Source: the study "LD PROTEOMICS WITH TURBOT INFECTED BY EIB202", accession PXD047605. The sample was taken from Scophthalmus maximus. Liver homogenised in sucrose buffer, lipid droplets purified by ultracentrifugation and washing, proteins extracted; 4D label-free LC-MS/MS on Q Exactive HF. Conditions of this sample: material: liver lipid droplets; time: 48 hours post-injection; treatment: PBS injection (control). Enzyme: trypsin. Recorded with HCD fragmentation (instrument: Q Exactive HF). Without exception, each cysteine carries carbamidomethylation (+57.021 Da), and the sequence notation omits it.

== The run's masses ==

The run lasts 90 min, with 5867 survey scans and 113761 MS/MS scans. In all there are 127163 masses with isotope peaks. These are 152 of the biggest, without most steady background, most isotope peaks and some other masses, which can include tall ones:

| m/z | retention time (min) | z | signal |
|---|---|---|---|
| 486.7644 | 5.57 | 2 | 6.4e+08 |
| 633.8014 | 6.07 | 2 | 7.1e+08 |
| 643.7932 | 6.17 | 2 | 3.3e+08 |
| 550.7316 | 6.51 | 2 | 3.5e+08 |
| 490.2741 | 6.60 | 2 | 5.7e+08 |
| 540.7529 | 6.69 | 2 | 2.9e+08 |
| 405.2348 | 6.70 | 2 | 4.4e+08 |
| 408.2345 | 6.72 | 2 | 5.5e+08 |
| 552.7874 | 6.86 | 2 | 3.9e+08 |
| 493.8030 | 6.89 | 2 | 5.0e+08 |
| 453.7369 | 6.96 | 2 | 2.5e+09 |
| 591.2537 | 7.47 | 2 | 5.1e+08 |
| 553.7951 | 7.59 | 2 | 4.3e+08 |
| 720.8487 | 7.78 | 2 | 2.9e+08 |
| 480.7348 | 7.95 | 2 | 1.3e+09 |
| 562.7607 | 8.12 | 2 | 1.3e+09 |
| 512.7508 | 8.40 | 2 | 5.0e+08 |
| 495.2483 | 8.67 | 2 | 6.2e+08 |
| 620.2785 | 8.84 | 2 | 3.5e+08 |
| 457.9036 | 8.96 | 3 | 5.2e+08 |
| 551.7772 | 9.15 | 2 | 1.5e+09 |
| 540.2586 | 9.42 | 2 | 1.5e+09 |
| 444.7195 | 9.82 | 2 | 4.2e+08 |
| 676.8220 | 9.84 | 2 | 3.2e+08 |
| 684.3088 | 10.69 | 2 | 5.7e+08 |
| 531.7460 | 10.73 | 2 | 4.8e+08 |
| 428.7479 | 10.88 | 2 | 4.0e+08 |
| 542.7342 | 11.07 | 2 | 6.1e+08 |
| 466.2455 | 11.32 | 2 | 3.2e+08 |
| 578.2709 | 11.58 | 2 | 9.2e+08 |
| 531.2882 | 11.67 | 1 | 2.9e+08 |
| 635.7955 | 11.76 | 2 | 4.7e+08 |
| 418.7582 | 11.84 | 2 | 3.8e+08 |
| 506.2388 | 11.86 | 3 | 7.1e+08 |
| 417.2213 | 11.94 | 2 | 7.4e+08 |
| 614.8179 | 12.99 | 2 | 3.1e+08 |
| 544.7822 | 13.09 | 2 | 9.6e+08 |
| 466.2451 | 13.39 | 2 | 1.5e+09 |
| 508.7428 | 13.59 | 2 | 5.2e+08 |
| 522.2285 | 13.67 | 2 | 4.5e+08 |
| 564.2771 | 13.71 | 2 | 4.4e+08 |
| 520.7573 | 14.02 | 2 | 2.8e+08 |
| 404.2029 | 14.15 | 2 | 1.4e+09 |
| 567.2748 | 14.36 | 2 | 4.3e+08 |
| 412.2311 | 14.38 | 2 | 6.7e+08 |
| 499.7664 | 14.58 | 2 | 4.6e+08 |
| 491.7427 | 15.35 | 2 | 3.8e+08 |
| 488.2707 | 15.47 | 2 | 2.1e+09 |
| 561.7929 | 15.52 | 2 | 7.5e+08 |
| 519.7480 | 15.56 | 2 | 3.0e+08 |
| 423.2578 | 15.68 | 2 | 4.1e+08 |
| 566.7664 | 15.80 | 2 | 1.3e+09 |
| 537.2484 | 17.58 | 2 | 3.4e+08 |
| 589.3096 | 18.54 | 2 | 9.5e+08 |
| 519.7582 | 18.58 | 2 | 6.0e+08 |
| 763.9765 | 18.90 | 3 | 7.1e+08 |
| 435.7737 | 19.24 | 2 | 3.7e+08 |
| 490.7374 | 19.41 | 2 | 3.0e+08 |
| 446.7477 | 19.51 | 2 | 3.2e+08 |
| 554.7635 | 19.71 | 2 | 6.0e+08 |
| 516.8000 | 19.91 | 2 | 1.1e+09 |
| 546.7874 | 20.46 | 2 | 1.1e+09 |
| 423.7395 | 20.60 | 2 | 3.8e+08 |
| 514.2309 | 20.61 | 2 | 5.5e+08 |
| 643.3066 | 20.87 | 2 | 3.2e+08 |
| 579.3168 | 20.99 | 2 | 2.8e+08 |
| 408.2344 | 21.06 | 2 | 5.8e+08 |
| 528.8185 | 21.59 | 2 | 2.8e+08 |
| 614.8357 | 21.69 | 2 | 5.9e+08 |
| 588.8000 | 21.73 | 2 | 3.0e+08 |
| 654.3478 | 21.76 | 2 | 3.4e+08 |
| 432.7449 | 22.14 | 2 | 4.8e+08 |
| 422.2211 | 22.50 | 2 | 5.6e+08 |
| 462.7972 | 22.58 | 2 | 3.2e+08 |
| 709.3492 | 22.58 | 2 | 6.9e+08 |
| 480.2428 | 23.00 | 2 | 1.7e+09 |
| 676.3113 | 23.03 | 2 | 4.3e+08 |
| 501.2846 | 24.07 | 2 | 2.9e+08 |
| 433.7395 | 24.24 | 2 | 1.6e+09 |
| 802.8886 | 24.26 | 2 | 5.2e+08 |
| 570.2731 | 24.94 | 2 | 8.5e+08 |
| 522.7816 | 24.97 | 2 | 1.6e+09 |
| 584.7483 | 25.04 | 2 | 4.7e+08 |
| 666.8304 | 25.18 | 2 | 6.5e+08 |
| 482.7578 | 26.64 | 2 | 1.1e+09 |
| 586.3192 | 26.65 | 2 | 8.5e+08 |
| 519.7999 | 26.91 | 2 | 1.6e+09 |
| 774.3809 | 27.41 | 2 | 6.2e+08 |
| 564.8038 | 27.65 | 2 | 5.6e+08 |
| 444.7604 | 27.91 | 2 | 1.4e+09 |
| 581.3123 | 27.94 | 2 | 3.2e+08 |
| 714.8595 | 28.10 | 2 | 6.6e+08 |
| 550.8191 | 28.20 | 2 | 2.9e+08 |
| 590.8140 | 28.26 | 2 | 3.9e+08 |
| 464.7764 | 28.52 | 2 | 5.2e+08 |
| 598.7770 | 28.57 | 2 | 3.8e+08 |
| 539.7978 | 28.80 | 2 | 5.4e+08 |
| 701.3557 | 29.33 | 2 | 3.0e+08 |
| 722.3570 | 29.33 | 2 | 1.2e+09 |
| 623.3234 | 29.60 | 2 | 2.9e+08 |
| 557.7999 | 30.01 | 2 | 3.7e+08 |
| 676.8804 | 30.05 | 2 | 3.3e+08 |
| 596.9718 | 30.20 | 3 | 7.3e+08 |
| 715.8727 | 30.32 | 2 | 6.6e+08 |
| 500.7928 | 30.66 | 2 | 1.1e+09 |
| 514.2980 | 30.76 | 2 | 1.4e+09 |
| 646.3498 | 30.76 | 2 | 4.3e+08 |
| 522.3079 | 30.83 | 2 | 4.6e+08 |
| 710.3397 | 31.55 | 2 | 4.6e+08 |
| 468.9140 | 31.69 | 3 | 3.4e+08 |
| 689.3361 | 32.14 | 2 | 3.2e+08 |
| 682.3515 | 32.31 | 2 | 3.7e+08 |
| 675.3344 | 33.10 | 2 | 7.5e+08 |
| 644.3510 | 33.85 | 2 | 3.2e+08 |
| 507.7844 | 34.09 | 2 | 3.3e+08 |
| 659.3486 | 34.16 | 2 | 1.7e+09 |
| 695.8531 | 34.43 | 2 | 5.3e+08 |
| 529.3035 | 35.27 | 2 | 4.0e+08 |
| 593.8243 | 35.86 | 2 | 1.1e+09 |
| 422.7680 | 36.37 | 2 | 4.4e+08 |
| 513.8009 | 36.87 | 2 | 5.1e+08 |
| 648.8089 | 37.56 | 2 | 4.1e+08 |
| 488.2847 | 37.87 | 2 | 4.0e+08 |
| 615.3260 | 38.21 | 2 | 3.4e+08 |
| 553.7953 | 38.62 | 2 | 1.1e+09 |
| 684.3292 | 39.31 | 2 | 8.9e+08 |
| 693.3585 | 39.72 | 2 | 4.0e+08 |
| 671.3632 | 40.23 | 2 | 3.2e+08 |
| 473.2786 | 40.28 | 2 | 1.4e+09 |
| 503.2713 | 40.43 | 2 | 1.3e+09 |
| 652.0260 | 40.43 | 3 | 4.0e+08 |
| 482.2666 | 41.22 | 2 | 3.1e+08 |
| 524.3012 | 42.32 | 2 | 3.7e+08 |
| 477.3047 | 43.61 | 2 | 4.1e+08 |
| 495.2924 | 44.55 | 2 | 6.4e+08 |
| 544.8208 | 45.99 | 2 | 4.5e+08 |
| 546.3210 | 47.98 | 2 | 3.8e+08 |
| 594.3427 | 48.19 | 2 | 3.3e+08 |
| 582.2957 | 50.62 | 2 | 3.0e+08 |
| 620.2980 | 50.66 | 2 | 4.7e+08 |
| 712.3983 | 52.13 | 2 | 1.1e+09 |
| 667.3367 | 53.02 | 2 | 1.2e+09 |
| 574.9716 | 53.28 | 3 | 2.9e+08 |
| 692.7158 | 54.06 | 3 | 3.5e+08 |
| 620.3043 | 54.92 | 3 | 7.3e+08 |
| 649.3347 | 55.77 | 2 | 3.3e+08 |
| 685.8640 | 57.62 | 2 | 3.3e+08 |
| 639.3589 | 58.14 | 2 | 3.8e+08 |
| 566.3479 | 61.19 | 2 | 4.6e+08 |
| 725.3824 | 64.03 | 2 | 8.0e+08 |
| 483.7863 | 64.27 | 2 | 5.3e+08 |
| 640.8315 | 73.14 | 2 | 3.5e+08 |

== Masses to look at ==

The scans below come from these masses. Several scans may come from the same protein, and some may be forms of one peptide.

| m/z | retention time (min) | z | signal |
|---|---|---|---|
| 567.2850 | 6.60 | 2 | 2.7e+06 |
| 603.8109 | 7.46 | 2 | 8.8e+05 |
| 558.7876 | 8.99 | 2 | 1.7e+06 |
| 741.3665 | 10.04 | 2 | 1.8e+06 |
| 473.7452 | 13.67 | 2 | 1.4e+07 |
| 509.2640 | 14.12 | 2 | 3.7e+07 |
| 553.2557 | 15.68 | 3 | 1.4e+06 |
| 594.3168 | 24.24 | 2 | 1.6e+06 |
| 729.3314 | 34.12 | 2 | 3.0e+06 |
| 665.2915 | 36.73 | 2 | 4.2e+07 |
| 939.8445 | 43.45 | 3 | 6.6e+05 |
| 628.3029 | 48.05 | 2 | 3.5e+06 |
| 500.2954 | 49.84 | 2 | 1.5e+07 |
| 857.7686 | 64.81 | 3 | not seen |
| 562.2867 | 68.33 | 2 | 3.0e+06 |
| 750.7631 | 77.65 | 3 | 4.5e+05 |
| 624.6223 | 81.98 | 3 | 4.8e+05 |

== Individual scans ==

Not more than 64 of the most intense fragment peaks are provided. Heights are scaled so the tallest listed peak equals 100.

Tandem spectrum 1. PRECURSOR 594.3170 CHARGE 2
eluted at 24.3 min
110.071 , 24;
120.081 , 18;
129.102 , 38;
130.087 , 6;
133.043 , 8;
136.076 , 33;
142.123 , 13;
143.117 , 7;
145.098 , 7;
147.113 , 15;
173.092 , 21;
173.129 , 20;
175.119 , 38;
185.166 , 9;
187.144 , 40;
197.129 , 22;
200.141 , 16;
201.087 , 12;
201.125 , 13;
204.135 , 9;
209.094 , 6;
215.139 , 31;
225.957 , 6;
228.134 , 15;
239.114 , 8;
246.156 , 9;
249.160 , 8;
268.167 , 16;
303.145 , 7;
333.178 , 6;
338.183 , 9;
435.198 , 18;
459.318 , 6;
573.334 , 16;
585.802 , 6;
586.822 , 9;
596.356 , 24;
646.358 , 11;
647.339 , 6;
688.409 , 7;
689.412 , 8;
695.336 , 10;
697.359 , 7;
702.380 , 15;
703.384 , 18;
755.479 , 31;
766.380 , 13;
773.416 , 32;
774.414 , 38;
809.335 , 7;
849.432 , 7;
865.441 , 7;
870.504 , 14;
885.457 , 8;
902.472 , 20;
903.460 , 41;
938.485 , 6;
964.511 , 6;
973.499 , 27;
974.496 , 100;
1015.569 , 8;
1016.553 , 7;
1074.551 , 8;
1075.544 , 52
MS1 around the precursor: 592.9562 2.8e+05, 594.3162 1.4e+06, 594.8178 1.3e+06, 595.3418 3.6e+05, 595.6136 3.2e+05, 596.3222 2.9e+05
Peptide candidates: {"ITAEAEDLVAR": "high"}
Protein: Proteasome activator complex subunit 3 (psme3, A0A2U9CN74)
Fragment ions:
- 175.119: y1
- 187.144: a2
- 197.129: b2-H2O
- 215.139: b2
- 246.156: y2
- 268.167: b3-H2O
- 573.334: y5
- 585.802: p-NH3(2+)
- 702.380: y6
- 773.416: y7
- 902.472: y8
- 973.499: y9
- 1074.551: y10

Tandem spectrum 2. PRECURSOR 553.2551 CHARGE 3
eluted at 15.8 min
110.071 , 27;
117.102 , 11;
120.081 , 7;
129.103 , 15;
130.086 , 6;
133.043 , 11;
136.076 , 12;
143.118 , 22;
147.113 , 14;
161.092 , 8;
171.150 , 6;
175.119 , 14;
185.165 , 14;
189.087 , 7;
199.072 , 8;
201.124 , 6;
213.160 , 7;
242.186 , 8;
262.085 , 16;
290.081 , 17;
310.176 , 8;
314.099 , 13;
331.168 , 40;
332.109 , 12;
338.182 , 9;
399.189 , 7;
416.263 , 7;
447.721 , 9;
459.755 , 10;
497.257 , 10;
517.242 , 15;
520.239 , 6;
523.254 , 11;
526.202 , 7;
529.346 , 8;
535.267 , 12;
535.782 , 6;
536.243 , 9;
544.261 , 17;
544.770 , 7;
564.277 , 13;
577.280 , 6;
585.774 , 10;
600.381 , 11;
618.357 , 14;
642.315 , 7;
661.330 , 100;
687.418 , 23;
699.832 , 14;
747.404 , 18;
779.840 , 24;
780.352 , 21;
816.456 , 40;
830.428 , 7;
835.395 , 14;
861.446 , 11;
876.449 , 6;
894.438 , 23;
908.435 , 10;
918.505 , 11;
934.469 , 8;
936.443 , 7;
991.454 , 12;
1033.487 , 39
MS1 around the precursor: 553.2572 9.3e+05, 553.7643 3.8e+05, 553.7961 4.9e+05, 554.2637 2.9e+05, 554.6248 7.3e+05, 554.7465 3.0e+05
Peptide candidates: {"VCDIHPEFHANYR": "high"}
Protein: V-type proton ATPase subunit G (atp6v1g1, A0A2U9CDX1)
Fragment ions:
- 110.071: H immonium
- 120.081: F immonium
- 133.043: C(cam) immonium
- 136.076: Y immonium
- 175.119: y1
- 338.182: y2
- 517.242: y8(2+)
- 523.254: y4
- 585.774: y9(2+)
- 642.315: y10(2+)
- 699.832: y11(2+)
- 779.840: y12(2+)
- 936.443: y7
- 1033.487: y8
Looks chimeric with: CEESAIQLR, charge 2, m/z 553.27; its peaks: b2 290.081, y3 416.263, y4 529.346, y5 600.381, y6 687.418, y7 816.456

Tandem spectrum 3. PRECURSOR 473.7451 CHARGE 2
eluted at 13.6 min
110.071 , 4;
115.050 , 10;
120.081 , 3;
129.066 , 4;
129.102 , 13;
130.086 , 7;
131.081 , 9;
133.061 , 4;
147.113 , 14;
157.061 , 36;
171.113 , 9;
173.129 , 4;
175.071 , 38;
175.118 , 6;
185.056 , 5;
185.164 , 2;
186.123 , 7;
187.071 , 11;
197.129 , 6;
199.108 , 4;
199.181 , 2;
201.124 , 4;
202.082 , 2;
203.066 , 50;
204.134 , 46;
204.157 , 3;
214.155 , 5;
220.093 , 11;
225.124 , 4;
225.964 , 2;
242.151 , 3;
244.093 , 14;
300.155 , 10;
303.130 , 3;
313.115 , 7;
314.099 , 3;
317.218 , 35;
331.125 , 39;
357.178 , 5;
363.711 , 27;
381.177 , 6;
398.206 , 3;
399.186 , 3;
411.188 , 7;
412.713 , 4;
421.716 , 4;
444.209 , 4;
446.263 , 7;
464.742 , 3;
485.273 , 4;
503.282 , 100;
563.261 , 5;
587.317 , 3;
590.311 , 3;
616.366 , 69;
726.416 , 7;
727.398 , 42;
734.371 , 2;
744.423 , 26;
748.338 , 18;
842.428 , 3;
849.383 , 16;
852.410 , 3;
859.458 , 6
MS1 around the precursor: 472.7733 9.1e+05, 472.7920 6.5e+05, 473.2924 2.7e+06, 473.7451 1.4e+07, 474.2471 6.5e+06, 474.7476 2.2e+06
Peptide candidates: {"SDQLGELGK": "high"}
Protein: ATPase inhibitor, mitochondrial (SMAX5B_015503, A0A2U9CZL0)
Fragment ions:
- 129.102: y1-H2O
- 130.086: y1-NH3
- 147.113: y1
- 171.113: internal LG
- 175.071: a2
- 185.056: b2-H2O
- 186.123: y2-H2O
- 187.071: internal GE
- 203.066: b2
- 204.134: y2
- 214.155: internal QL-CO
- 242.151: internal QL
- 244.093: internal DQ
- 300.155: internal LGE
- 303.130: a3
- 313.115: b3-H2O
- 314.099: b3-NH3
- 317.218: y3
- 331.125: b3
- 357.178: internal DQL
- 363.711: y7-H2O(2+)
- 421.716: y8-NH3(2+)
- 444.209: b4
- 446.263: y4
- 464.742: p-H2O(2+)
- 485.273: y5-H2O
- 503.282: y5
- 616.366: y6
- 726.416: y7-H2O
- 727.398: y7-NH3
- 744.423: y7
- 842.428: y8-NH3
- 859.458: y8

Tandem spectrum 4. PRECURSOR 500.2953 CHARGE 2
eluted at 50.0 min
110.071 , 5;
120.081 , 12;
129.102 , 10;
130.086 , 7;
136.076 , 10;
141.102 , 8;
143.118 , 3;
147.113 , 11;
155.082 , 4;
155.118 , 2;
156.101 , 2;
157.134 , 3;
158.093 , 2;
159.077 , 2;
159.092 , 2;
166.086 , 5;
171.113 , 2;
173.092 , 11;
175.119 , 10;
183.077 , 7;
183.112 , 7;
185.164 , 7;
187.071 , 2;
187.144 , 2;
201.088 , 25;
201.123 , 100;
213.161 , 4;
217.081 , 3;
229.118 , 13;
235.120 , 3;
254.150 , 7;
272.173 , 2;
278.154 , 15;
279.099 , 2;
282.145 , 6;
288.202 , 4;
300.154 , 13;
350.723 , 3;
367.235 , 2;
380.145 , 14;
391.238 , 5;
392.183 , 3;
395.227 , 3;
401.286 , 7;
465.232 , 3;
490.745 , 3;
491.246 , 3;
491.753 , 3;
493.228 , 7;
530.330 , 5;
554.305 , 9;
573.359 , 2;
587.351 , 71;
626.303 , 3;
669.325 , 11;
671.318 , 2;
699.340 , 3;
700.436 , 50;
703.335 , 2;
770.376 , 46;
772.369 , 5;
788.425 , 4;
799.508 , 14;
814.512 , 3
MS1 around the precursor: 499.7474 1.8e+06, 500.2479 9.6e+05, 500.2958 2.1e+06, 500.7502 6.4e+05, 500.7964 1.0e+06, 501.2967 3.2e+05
Peptide candidates: {"EAVLGELLR": "high"}
Protein: V-type proton ATPase subunit G (atp6v1g1, A0A2U9CDX1)
Fragment ions:
- 158.093: y1-NH3
- 173.092: a2
- 175.119: y1
- 183.077: b2-H2O
- 201.088: b2
- 282.145: b3-H2O
- 288.202: y2
- 300.154: b3
- 350.723: y6(2+)
- 395.227: b4-H2O
- 401.286: y3
- 530.330: y4
- 587.351: y5
- 700.436: y6
- 799.508: y7

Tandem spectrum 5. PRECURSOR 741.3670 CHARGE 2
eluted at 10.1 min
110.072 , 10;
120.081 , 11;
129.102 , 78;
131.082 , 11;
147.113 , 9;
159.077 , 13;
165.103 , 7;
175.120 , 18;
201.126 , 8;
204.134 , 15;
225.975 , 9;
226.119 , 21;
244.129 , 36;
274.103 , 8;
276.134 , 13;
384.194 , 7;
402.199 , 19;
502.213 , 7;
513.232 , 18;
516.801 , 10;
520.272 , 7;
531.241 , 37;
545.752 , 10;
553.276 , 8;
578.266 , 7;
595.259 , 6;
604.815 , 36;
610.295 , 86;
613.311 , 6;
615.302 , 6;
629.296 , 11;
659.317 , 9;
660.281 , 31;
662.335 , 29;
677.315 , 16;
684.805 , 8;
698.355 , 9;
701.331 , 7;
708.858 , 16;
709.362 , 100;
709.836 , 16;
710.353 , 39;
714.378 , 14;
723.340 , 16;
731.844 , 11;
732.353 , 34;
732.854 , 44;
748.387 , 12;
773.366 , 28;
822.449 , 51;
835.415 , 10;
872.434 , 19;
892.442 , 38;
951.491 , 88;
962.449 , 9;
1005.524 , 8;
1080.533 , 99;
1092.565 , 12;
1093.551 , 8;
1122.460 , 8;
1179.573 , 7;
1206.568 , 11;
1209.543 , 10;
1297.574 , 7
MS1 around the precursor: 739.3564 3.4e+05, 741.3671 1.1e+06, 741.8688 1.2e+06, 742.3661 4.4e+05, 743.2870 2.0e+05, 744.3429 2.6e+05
Peptide candidates: {"SADKEEIVGTNYR": "high"}
Protein: Drebrin (si:dkey-40c11.2, A0A8D3A8Y8)
Fragment ions:
- 131.082: a2
- 159.077: b2
- 175.120: y1
- 244.129: internal DK
- 274.103: b3
- 384.194: b4-H2O
- 402.199: b4
- 502.213: internal DKEE
- 513.232: b5-H2O
- 531.241: b5
- 553.276: y4
- 604.815: y10(2+)
- 610.295: y5
- 660.281: b6
- 662.335: y11(2+)
- 709.362: y6
- 732.353: p-H2O(2+)
- 732.854: p-NH3(2+)
- 773.366: b7
- 822.449: y7
- 872.434: b8
- 951.491: y8
- 1080.533: y9

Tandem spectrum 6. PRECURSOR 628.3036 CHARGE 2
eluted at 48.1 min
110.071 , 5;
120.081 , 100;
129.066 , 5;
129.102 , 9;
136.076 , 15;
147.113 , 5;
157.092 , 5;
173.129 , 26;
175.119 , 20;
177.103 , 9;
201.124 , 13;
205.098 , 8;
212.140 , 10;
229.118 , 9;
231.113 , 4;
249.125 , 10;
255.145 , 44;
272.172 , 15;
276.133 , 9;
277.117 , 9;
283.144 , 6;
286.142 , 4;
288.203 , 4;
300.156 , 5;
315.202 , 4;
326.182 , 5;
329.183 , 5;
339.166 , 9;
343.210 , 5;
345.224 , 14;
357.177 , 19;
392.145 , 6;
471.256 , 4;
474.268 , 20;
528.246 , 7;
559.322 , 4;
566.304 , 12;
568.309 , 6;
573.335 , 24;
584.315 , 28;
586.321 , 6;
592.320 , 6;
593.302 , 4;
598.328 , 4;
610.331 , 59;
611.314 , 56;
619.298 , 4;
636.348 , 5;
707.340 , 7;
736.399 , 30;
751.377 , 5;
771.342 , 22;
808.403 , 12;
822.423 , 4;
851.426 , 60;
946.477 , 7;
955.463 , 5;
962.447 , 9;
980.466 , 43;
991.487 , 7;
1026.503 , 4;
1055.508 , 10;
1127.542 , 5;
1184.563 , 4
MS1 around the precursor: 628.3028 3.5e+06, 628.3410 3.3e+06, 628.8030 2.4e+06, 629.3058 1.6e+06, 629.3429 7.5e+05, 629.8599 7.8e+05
Peptide candidates: {"AGFEDYVEGLR": "high"}
Protein: Myosin, light chain 1, alkali; skeletal, fast (MYL1, A0A8D3A7R4)
Fragment ions:
- 120.081: F immonium
- 129.066: b2
- 136.076: Y immonium
- 175.119: y1
- 177.103: internal GF-CO
- 201.124: internal VE-CO
- 205.098: internal GF
- 229.118: internal VE
- 249.125: internal FE-CO
- 276.133: b3
- 277.117: internal FE
- 286.142: internal VEG
- 288.203: y2
- 300.156: internal EGL
- 345.224: y3
- 392.145: internal FED
- 474.268: y4
- 573.335: y5
- 619.298: p-H2O(2+)
- 736.399: y6
- 851.426: y7
- 980.466: y8
- 1127.542: y9
- 1184.563: y10

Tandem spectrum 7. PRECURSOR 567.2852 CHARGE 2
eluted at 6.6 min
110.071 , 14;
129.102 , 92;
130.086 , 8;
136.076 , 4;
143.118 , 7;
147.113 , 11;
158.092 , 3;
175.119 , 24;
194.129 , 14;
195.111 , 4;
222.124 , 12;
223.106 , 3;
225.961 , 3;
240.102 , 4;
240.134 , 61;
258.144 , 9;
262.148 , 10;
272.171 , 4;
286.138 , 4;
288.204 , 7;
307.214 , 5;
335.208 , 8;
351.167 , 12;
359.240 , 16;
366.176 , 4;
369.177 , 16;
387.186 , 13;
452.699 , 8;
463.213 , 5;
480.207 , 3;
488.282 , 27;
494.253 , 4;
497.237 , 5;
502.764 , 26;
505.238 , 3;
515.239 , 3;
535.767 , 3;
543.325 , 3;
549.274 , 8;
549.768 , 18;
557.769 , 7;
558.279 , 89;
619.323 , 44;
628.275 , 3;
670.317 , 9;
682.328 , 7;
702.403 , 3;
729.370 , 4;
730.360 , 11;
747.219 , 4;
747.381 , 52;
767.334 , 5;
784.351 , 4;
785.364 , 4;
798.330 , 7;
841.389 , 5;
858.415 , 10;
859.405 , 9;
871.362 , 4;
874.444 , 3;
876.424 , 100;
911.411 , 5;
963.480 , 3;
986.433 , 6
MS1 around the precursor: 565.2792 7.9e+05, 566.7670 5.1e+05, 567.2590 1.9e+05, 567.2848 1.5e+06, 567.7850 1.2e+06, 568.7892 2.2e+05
Peptide candidates: {"EKEQMEALR": "high"}
Protein: ATPase inhibitor, mitochondrial (SMAX5B_015503, A0A2U9CZL0)
Fragment ions:
- 158.092: y1-NH3
- 175.119: y1
- 240.134: b2-H2O
- 258.144: b2
- 288.204: y2
- 359.240: y3
- 369.177: b3-H2O
- 387.186: b3
- 488.282: y4
- 494.253: y8-NH3(2+)
- 497.237: b4-H2O
- 502.764: y8(2+)
- 558.279: p-H2O(2+)
- 619.323: y5
- 628.275: b5-H2O
- 729.370: y6-H2O
- 730.360: y6-NH3
- 747.381: y6
- 858.415: y7-H2O
- 859.405: y7-NH3
- 876.424: y7

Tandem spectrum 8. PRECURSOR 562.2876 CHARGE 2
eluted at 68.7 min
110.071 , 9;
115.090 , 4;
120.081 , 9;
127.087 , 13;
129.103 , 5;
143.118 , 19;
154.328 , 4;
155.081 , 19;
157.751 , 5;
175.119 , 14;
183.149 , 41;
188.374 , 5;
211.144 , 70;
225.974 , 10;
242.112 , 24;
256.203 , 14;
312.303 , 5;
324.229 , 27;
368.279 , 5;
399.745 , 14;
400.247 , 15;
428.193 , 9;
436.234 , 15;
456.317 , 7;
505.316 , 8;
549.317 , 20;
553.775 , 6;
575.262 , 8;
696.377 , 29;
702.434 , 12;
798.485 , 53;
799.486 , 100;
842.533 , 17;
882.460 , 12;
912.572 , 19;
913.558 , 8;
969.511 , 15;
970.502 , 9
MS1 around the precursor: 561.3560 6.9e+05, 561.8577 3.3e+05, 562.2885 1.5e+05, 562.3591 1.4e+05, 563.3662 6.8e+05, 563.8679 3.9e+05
Peptide candidates: none found

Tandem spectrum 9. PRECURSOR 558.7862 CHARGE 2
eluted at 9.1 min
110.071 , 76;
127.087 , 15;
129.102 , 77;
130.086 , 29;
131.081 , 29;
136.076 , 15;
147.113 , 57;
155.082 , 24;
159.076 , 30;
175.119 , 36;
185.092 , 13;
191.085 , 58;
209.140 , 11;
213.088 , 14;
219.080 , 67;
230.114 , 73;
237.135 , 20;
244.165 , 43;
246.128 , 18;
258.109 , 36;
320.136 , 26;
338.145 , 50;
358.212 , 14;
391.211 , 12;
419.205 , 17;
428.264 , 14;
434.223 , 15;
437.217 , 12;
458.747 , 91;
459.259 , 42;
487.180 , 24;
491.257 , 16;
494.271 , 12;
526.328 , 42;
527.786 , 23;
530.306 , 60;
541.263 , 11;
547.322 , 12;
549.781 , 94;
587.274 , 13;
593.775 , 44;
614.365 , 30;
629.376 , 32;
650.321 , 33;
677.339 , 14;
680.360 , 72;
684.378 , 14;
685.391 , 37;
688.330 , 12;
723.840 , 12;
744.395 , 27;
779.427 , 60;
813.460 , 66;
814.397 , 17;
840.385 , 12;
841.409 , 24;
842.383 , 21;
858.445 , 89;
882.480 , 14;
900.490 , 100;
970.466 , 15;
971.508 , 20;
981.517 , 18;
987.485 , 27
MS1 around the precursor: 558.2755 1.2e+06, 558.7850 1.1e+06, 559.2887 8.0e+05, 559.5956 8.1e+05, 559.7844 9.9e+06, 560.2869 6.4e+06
Peptide candidates: {"EAHVFVSAEK": "high"}
Protein: Drebrin (si:dkey-40c11.2, A0A8D3A8Y8)
Fragment ions:
- 110.071: H immonium
- 129.102: y1-H2O
- 130.086: y1-NH3
- 147.113: y1
- 320.136: b3-H2O
- 338.145: b3
- 419.205: b4-H2O
- 434.223: y4
- 437.217: b4
- 458.747: y8(2+)
- 494.271: y9(2+)
- 549.781: p-H2O(2+)
- 680.360: y6
- 779.427: y7
- 841.409: b8
- 970.466: b9
Looks chimeric with: M(+15.99)ASGAASVVGPR, charge 2, m/z 559.78; its peaks: y1 175.119, b2 219.080, y4 428.264, y6 614.365, y9 813.460, y10 900.490

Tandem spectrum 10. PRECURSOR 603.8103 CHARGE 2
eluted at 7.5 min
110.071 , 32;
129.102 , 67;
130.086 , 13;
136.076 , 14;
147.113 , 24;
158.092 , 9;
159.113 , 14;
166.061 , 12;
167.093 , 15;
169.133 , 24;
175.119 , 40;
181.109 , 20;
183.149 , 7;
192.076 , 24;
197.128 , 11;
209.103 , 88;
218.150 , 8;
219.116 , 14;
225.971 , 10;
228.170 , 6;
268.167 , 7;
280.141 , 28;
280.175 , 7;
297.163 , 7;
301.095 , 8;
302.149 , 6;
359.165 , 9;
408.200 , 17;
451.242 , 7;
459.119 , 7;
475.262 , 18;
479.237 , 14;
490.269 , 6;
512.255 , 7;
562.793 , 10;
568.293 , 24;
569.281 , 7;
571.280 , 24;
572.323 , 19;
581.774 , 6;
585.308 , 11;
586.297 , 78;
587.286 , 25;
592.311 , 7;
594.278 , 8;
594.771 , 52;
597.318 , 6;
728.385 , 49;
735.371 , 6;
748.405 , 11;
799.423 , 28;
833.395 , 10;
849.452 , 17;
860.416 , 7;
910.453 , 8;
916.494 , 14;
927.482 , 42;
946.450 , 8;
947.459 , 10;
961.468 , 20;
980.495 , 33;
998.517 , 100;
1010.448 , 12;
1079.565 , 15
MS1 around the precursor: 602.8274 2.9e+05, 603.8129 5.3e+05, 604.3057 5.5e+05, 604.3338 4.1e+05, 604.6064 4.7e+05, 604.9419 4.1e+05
Peptide candidates: {"AHAQAPAQWAR": "high"}
Protein: Drebrin (si:dkey-40c11.2, A0A8D3A8Y8)
Fragment ions:
- 110.071: H immonium
- 158.092: y1-NH3
- 175.119: y1
- 181.109: a2
- 209.103: b2
- 280.141: b3
- 408.200: b4
- 451.242: a5
- 479.237: b5
- 568.293: y10(2+)
- 728.385: y6
- 799.423: y7
- 910.453: y8-NH3
- 927.482: y8
- 961.468: b9
- 998.517: y9
Looks chimeric with: KVMTGVAM(+15.99)GVAK, charge 2, m/z 604.33; its peaks: y1 147.113, y2 218.150, b2 228.170, y6 592.311, y8 748.405, y9 849.452, y10 980.495, y11 1079.565

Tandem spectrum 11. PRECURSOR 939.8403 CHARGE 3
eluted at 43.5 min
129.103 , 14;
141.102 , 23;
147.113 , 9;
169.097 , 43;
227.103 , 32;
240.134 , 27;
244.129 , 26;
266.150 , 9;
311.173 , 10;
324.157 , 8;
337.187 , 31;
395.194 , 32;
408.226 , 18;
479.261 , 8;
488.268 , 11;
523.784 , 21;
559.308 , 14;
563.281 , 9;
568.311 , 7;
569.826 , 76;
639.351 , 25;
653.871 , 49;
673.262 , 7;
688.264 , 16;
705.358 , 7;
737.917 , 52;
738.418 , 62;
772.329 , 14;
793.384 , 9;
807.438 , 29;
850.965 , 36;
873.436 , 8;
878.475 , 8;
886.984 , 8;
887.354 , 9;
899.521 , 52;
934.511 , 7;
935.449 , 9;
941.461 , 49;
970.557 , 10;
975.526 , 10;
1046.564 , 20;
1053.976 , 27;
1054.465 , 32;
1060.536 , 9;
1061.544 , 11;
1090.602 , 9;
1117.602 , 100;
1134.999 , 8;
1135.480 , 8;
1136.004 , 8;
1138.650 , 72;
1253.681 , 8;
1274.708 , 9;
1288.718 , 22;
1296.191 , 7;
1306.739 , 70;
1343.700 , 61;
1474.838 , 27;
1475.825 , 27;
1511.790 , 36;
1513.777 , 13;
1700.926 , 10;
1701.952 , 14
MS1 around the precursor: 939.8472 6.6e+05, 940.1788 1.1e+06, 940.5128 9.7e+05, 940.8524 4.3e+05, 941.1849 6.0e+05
Peptide candidates: {"KAEPAAAPAPAAAPEPAPAPAAPAVDLSAVK": "fairly high"}
Protein: Myosin, light chain 1, alkali; skeletal, fast (MYL1, A0A8D3A7R4)
Fragment ions:
- 129.103: y1-H2O
- 141.102: internal PA-CO
- 147.113: y1
- 169.097: internal PA
- 227.103: internal EP
- 240.134: b5-H2O(2+)
- 266.150: internal PAP
- 311.173: b3-H2O
- 324.157: internal PEP
- 337.187: internal APAP
- 395.194: internal APEP
- 408.226: b4-H2O
- 479.261: b5-H2O
- 488.268: b11(2+)
- 523.784: b12(2+)
- 559.308: b13(2+)
- 563.281: internal PEPAPA
- 568.311: b6
- 569.826: y12(2+)
- 639.351: b7
- 653.871: y14(2+)
- 737.917: y16(2+)
- 738.418: y16(2+) iso1
- 807.438: b9
- 850.965: y18(2+)
- 899.521: y9
- 970.557: y10
- 975.526: b11
- 1046.564: b12
- 1117.602: b13
- 1138.650: y12
- 1288.718: y14-H2O
- 1306.739: y14
- 1343.700: b15
- 1474.838: y16
- 1511.790: b17
- 1700.926: y18

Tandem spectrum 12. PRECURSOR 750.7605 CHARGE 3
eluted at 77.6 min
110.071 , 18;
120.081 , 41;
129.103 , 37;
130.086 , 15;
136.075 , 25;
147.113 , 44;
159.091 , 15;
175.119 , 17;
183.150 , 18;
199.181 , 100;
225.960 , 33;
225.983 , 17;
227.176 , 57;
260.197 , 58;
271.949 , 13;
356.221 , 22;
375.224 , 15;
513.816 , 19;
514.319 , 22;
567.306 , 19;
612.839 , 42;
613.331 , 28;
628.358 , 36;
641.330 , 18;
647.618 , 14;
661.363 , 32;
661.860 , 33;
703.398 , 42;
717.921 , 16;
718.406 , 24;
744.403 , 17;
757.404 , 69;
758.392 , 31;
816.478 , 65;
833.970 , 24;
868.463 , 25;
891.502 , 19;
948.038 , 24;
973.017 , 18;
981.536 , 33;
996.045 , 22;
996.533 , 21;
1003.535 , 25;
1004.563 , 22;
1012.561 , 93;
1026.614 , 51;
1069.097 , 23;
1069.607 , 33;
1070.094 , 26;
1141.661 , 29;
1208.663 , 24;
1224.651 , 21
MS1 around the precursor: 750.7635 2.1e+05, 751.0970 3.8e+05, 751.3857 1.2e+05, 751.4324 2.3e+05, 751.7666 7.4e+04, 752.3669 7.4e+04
Peptide candidates: {"LLELDHFLKDPIINITDLK": "high"}
Protein: Proteasome activator complex subunit 3 (psme3, A0A2U9CN74)
Fragment ions:
- 110.071: H immonium
- 120.081: F immonium
- 129.103: y1-H2O
- 130.086: y1-NH3
- 147.113: y1
- 199.181: a2
- 227.176: b2
- 260.197: y2
- 356.221: b3
- 375.224: y3
- 513.816: y9(2+)
- 514.319: y9(2+) iso1
- 612.839: b10(2+)
- 661.363: b11(2+)
- 661.860: b11(2+) iso1
- 703.398: y6
- 816.478: y7
- 833.970: y14(2+)
- 868.463: b7
- 891.502: y15(2+)
- 948.038: y16(2+)
- 981.536: b8
- 996.045: b17(2+)
- 1003.535: y17-H2O(2+)
- 1012.561: y17(2+)
- 1026.614: y9
- 1069.097: y18(2+)
- 1069.607: y18(2+) iso1
- 1141.661: y10
- 1224.651: b10

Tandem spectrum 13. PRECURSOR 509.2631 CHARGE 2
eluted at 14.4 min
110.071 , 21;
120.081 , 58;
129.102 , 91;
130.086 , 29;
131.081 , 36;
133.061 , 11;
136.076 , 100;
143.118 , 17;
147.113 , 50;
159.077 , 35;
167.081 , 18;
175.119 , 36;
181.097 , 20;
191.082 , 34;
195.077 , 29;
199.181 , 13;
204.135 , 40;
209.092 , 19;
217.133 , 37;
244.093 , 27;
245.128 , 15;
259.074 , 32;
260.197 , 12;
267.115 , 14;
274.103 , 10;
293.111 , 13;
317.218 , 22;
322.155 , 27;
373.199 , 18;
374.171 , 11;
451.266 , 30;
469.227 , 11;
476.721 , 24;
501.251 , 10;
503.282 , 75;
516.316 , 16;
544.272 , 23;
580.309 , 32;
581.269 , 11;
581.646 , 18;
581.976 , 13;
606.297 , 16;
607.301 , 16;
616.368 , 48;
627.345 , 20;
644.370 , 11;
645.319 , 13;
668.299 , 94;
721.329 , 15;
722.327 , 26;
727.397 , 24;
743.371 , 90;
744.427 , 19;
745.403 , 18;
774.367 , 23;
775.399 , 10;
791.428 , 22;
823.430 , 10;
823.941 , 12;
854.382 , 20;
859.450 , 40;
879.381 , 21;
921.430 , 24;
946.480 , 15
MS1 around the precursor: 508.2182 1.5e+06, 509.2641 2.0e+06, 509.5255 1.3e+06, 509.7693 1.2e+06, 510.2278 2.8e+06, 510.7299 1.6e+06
Against scan 3, this peptide measures about 71.04 Da heavier. Shared peaks include that scan's y1, y2, y3, y5, y6, y7 and y8. Shifted by that mass: scan 3's b2 to 274.103 (b3 here).
Peptide candidates: {"ASDQLGELGK": "high"}
Protein: ATPase inhibitor, mitochondrial (SMAX5B_015503, A0A2U9CZL0)
Fragment ions:
- 129.102: y1-H2O
- 130.086: y1-NH3
- 131.081: a2
- 147.113: y1
- 159.077: b2
- 204.135: y2
- 274.103: b3
- 317.218: y3
- 503.282: y5
- 616.368: y6
- 727.397: y7-NH3
- 744.427: y7
- 854.382: b9-NH3
- 859.450: y8
- 946.480: y9

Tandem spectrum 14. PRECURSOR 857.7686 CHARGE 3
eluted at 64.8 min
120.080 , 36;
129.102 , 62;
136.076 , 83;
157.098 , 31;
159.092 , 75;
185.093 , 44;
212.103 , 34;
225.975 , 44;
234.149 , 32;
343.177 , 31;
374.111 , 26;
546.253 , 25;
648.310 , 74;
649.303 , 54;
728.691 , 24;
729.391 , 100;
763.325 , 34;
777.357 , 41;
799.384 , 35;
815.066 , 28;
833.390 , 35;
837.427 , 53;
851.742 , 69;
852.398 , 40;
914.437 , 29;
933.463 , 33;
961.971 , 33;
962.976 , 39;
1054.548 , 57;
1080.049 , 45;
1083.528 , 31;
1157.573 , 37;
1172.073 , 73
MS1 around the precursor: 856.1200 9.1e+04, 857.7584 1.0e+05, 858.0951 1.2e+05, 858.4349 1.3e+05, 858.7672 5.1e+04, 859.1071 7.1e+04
Peptide candidates: unassigned

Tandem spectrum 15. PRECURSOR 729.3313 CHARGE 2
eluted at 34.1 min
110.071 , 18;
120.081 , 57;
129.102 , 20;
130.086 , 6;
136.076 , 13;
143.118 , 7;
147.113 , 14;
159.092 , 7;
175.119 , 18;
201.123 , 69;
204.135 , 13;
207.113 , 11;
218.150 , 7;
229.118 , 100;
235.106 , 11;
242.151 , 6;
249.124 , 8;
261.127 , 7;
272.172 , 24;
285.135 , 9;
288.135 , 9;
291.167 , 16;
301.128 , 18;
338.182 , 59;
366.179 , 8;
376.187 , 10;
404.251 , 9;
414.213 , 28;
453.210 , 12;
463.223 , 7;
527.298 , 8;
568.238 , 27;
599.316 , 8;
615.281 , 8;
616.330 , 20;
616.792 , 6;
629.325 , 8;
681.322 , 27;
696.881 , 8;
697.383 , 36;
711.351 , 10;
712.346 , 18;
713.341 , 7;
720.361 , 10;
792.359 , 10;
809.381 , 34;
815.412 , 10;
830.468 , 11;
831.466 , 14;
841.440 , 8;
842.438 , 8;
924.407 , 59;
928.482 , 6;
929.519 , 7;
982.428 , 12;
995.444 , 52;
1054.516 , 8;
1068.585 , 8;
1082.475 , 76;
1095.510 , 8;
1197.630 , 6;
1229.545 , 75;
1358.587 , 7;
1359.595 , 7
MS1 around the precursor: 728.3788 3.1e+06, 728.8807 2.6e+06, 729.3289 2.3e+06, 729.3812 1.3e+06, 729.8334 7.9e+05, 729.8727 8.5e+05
Peptide candidates: {"VEFSADQIDDYR": "high"}
Protein: Myosin, light chain 1, alkali; skeletal, fast (MYL1, A0A8D3A7R4)
Fragment ions:
- 120.081: F immonium
- 136.076: Y immonium
- 175.119: y1
- 201.123: a2
- 207.113: internal FS-CO
- 229.118: b2
- 235.106: internal FS
- 242.151: internal QI
- 338.182: y2
- 376.187: b3
- 453.210: y3
- 463.223: b4
- 568.238: y4
- 615.281: y10(2+)
- 681.322: y5
- 792.359: y6-NH3
- 809.381: y6
- 924.407: y7
- 995.444: y8
- 1082.475: y9
- 1229.545: y10
- 1358.587: y11
- 1359.595: y11 iso1
Looks chimeric with: M(+15.99)LEHVTLPDISGK, charge 2, m/z 728.38; its peaks: y1 147.113, y2 204.135, b2 261.127, y3 291.167, y4 404.251, y6 616.330, y8 830.468

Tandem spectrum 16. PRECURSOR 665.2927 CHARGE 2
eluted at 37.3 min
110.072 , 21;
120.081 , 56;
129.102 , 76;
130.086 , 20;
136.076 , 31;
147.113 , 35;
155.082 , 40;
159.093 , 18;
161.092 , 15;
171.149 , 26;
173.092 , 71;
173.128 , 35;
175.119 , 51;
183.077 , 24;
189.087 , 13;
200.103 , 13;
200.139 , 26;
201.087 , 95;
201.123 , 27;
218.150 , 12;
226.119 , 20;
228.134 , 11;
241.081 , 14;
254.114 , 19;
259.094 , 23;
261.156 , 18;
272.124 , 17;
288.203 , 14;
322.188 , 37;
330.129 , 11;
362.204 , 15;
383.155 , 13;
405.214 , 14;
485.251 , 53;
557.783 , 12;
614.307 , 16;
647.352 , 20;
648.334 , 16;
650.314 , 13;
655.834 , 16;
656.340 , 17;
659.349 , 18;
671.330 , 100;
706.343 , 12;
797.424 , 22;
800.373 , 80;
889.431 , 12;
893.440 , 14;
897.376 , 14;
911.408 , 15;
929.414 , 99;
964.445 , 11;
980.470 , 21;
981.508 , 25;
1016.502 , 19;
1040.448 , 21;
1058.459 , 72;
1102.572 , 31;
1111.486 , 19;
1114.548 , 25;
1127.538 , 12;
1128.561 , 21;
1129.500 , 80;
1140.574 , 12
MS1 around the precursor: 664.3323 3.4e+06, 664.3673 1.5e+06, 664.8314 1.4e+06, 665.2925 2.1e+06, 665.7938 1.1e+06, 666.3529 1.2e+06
Peptide candidates: {"EAAEEEWYFR": "high"}
Protein: ATPase inhibitor, mitochondrial (SMAX5B_015503, A0A2U9CZL0)
Fragment ions:
- 120.081: F immonium
- 136.076: Y immonium
- 159.093: W immonium
- 173.092: a2
- 175.119: y1
- 183.077: b2-H2O
- 201.087: b2
- 241.081: internal EE-H2O
- 254.114: b3-H2O
- 259.094: internal EE
- 272.124: b3
- 322.188: y2
- 330.129: internal AEE
- 383.155: b4-H2O
- 485.251: y3
- 671.330: y4
- 800.373: y5
- 911.408: y6-H2O
- 929.414: y6
- 1040.448: y7-H2O
- 1058.459: y7
- 1111.486: y8-H2O
- 1129.500: y8

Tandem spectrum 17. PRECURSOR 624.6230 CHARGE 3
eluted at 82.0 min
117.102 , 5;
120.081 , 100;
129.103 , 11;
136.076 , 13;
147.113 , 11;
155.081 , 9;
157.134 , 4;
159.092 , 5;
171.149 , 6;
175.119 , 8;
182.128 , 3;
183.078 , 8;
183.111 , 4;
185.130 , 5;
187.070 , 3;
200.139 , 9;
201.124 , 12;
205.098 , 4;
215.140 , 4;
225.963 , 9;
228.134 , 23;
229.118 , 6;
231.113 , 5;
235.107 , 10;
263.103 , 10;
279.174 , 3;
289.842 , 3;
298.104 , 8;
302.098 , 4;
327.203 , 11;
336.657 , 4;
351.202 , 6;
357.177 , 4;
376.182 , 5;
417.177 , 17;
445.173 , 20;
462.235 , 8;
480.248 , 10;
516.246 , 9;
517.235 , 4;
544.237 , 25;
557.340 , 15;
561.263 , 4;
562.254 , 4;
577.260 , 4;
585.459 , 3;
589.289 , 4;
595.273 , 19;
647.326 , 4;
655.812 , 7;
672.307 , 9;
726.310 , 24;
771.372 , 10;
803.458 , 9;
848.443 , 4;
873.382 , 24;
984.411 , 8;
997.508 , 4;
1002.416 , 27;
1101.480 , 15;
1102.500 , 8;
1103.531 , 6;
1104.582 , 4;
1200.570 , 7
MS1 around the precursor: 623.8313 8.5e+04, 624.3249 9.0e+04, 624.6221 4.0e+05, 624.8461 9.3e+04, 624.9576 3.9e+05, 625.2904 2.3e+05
Peptide candidates: no reliable match

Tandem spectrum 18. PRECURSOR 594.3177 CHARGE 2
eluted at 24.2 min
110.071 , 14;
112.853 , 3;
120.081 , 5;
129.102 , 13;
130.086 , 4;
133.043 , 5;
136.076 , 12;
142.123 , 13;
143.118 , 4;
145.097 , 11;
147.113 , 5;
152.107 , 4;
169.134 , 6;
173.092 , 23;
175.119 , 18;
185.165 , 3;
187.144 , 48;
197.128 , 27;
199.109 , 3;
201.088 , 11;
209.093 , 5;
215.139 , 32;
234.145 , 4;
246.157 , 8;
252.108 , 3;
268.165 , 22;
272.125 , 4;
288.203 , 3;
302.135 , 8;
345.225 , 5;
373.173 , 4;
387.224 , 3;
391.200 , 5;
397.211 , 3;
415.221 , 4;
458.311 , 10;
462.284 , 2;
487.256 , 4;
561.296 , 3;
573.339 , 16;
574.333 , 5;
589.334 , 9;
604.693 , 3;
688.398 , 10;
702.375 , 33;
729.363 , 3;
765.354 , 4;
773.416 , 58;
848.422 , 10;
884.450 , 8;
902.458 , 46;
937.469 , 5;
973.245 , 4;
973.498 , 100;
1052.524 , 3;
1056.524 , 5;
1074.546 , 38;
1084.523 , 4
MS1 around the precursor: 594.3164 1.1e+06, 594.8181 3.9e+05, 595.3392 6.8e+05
Same precursor as scan 1 and at about the same time. Shared peaks include that scan's y1, y2, y5, y6, y7, y8, y9 and y10.
Peptide candidates: {"ITAEAEDLVAR": "high"}
Protein: Proteasome activator complex subunit 3 (psme3, A0A2U9CN74)
Fragment ions:
- 145.097: internal TA-CO
- 173.092: internal TA
- 175.119: y1
- 187.144: a2
- 197.128: b2-H2O
- 201.088: internal AE
- 215.139: b2
- 246.157: y2
- 268.165: b3-H2O
- 272.125: internal AEA
- 302.135: internal TAE
- 345.225: y3
- 373.173: internal TAEA
- 387.224: a4
- 397.211: b4-H2O
- 415.221: b4
- 458.311: y4
- 487.256: y9(2+)
- 573.339: y5
- 702.375: y6
- 773.416: y7
- 884.450: y8-H2O
- 902.458: y8
- 973.498: y9
- 1056.524: y10-H2O
- 1074.546: y10

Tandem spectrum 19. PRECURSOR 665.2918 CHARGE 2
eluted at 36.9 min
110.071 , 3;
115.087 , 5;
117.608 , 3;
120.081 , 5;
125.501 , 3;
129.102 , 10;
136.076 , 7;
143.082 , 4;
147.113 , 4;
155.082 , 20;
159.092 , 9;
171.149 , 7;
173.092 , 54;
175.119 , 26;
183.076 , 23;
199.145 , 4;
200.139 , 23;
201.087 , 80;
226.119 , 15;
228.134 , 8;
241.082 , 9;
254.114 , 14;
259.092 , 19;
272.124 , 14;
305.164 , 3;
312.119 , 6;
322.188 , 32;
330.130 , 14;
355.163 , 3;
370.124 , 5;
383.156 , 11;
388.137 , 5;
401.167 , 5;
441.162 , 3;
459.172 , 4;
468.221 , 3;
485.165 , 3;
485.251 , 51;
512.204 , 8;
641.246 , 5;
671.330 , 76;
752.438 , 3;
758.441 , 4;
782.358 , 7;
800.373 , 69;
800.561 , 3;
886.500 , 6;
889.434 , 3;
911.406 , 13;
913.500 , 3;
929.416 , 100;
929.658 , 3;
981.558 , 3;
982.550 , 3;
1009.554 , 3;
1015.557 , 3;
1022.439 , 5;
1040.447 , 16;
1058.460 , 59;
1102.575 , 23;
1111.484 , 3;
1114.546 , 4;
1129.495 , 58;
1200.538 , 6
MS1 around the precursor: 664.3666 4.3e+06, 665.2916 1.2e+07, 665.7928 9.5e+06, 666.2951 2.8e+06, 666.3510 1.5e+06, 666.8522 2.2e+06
Same precursor as scan 16 and at about the same time. Shared peaks include scan 16's y1, y2, y3, y4, y5, y6, y7 and y8.
Peptide candidates: {"EAAEEEWYFR": "high"}
Protein: ATPase inhibitor, mitochondrial (SMAX5B_015503, A0A2U9CZL0)
Fragment ions:
- 115.087: internal AA-CO
- 120.081: F immonium
- 136.076: Y immonium
- 143.082: internal AA
- 159.092: W immonium
- 173.092: a2
- 175.119: y1
- 183.076: b2-H2O
- 201.087: b2
- 241.082: internal EE-H2O
- 254.114: b3-H2O
- 259.092: internal EE
- 272.124: b3
- 305.164: y2-NH3
- 312.119: internal AEE-H2O
- 322.188: y2
- 330.130: internal AEE
- 370.124: internal EEE-H2O
- 383.156: b4-H2O
- 388.137: internal EEE
- 401.167: b4
- 459.172: internal AEEE
- 468.221: y3-NH3
- 485.251: y3
- 512.204: b5-H2O
- 641.246: b6-H2O
- 671.330: y4
- 782.358: y5-H2O
- 800.373: y5
- 911.406: y6-H2O
- 929.416: y6
- 1040.447: y7-H2O
- 1058.460: y7
- 1111.484: y8-H2O
- 1129.495: y8
- 1200.538: y9

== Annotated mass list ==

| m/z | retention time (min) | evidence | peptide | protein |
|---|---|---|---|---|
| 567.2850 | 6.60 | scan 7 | EKEQMEALR | ATPase inhibitor, mitochondrial (A0A2U9CZL0) |
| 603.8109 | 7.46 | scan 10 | AHAQAPAQWAR | si:dkey-40c11.2 |
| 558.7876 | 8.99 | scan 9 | EAHVFVSAEK | si:dkey-40c11.2 |
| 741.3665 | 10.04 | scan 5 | SADKEEIVGTNYR | si:dkey-40c11.2 |
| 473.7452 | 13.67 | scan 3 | SDQLGELGK | ATPase inhibitor, mitochondrial (A0A2U9CZL0) |
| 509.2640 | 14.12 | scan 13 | ASDQLGELGK | ATPase inhibitor, mitochondrial (A0A2U9CZL0) |
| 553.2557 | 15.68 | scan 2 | VCDIHPEFHANYR | atp6v1g1 |
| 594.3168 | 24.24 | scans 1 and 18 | ITAEAEDLVAR | psme3 |
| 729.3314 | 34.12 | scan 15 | VEFSADQIDDYR | MYL1 |
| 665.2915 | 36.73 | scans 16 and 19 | EAAEEEWYFR | ATPase inhibitor, mitochondrial (A0A2U9CZL0) |
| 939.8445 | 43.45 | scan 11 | KAEPAAAPAPAAAPEPAPAPAAPAVDLSAVK | MYL1 |
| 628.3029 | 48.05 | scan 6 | AGFEDYVEGLR | MYL1 |
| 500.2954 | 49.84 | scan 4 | EAVLGELLR | atp6v1g1 |
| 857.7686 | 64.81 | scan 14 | not assigned | - |
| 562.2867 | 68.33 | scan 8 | not assigned | - |
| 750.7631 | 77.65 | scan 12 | LLELDHFLKDPIINITDLK | psme3 |
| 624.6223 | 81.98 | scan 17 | not assigned | - |

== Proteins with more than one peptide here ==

- Scans 1, 12 and 18: 2 peptides of Proteasome activator complex subunit 3 (psme3, A0A2U9CN74). These scans cover residues 22-32 and 38-56 of its 256 residues.
- Scans 2 and 4: 2 peptides of V-type proton ATPase subunit G (atp6v1g1, A0A2U9CDX1). These scans cover residues 93-101 and 103-115 of its 118 residues.
- Scans 3, 7, 13, 16 and 19: 4 peptides of ATPase inhibitor, mitochondrial (SMAX5B_015503, A0A2U9CZL0). These scans cover residues 21-30, 53-62 and 65-73 of its 108 residues.
- Scans 5, 9 and 10: 3 peptides of Drebrin (si:dkey-40c11.2, A0A8D3A8Y8). These scans cover residues 113-122, 138-148 and 153-165 of its 792 residues.
- Scans 6, 11 and 15: 3 peptides of Myosin, light chain 1, alkali; skeletal, fast (MYL1, A0A8D3A7R4). These scans cover residues 13-55 and 126-136 of its 193 residues.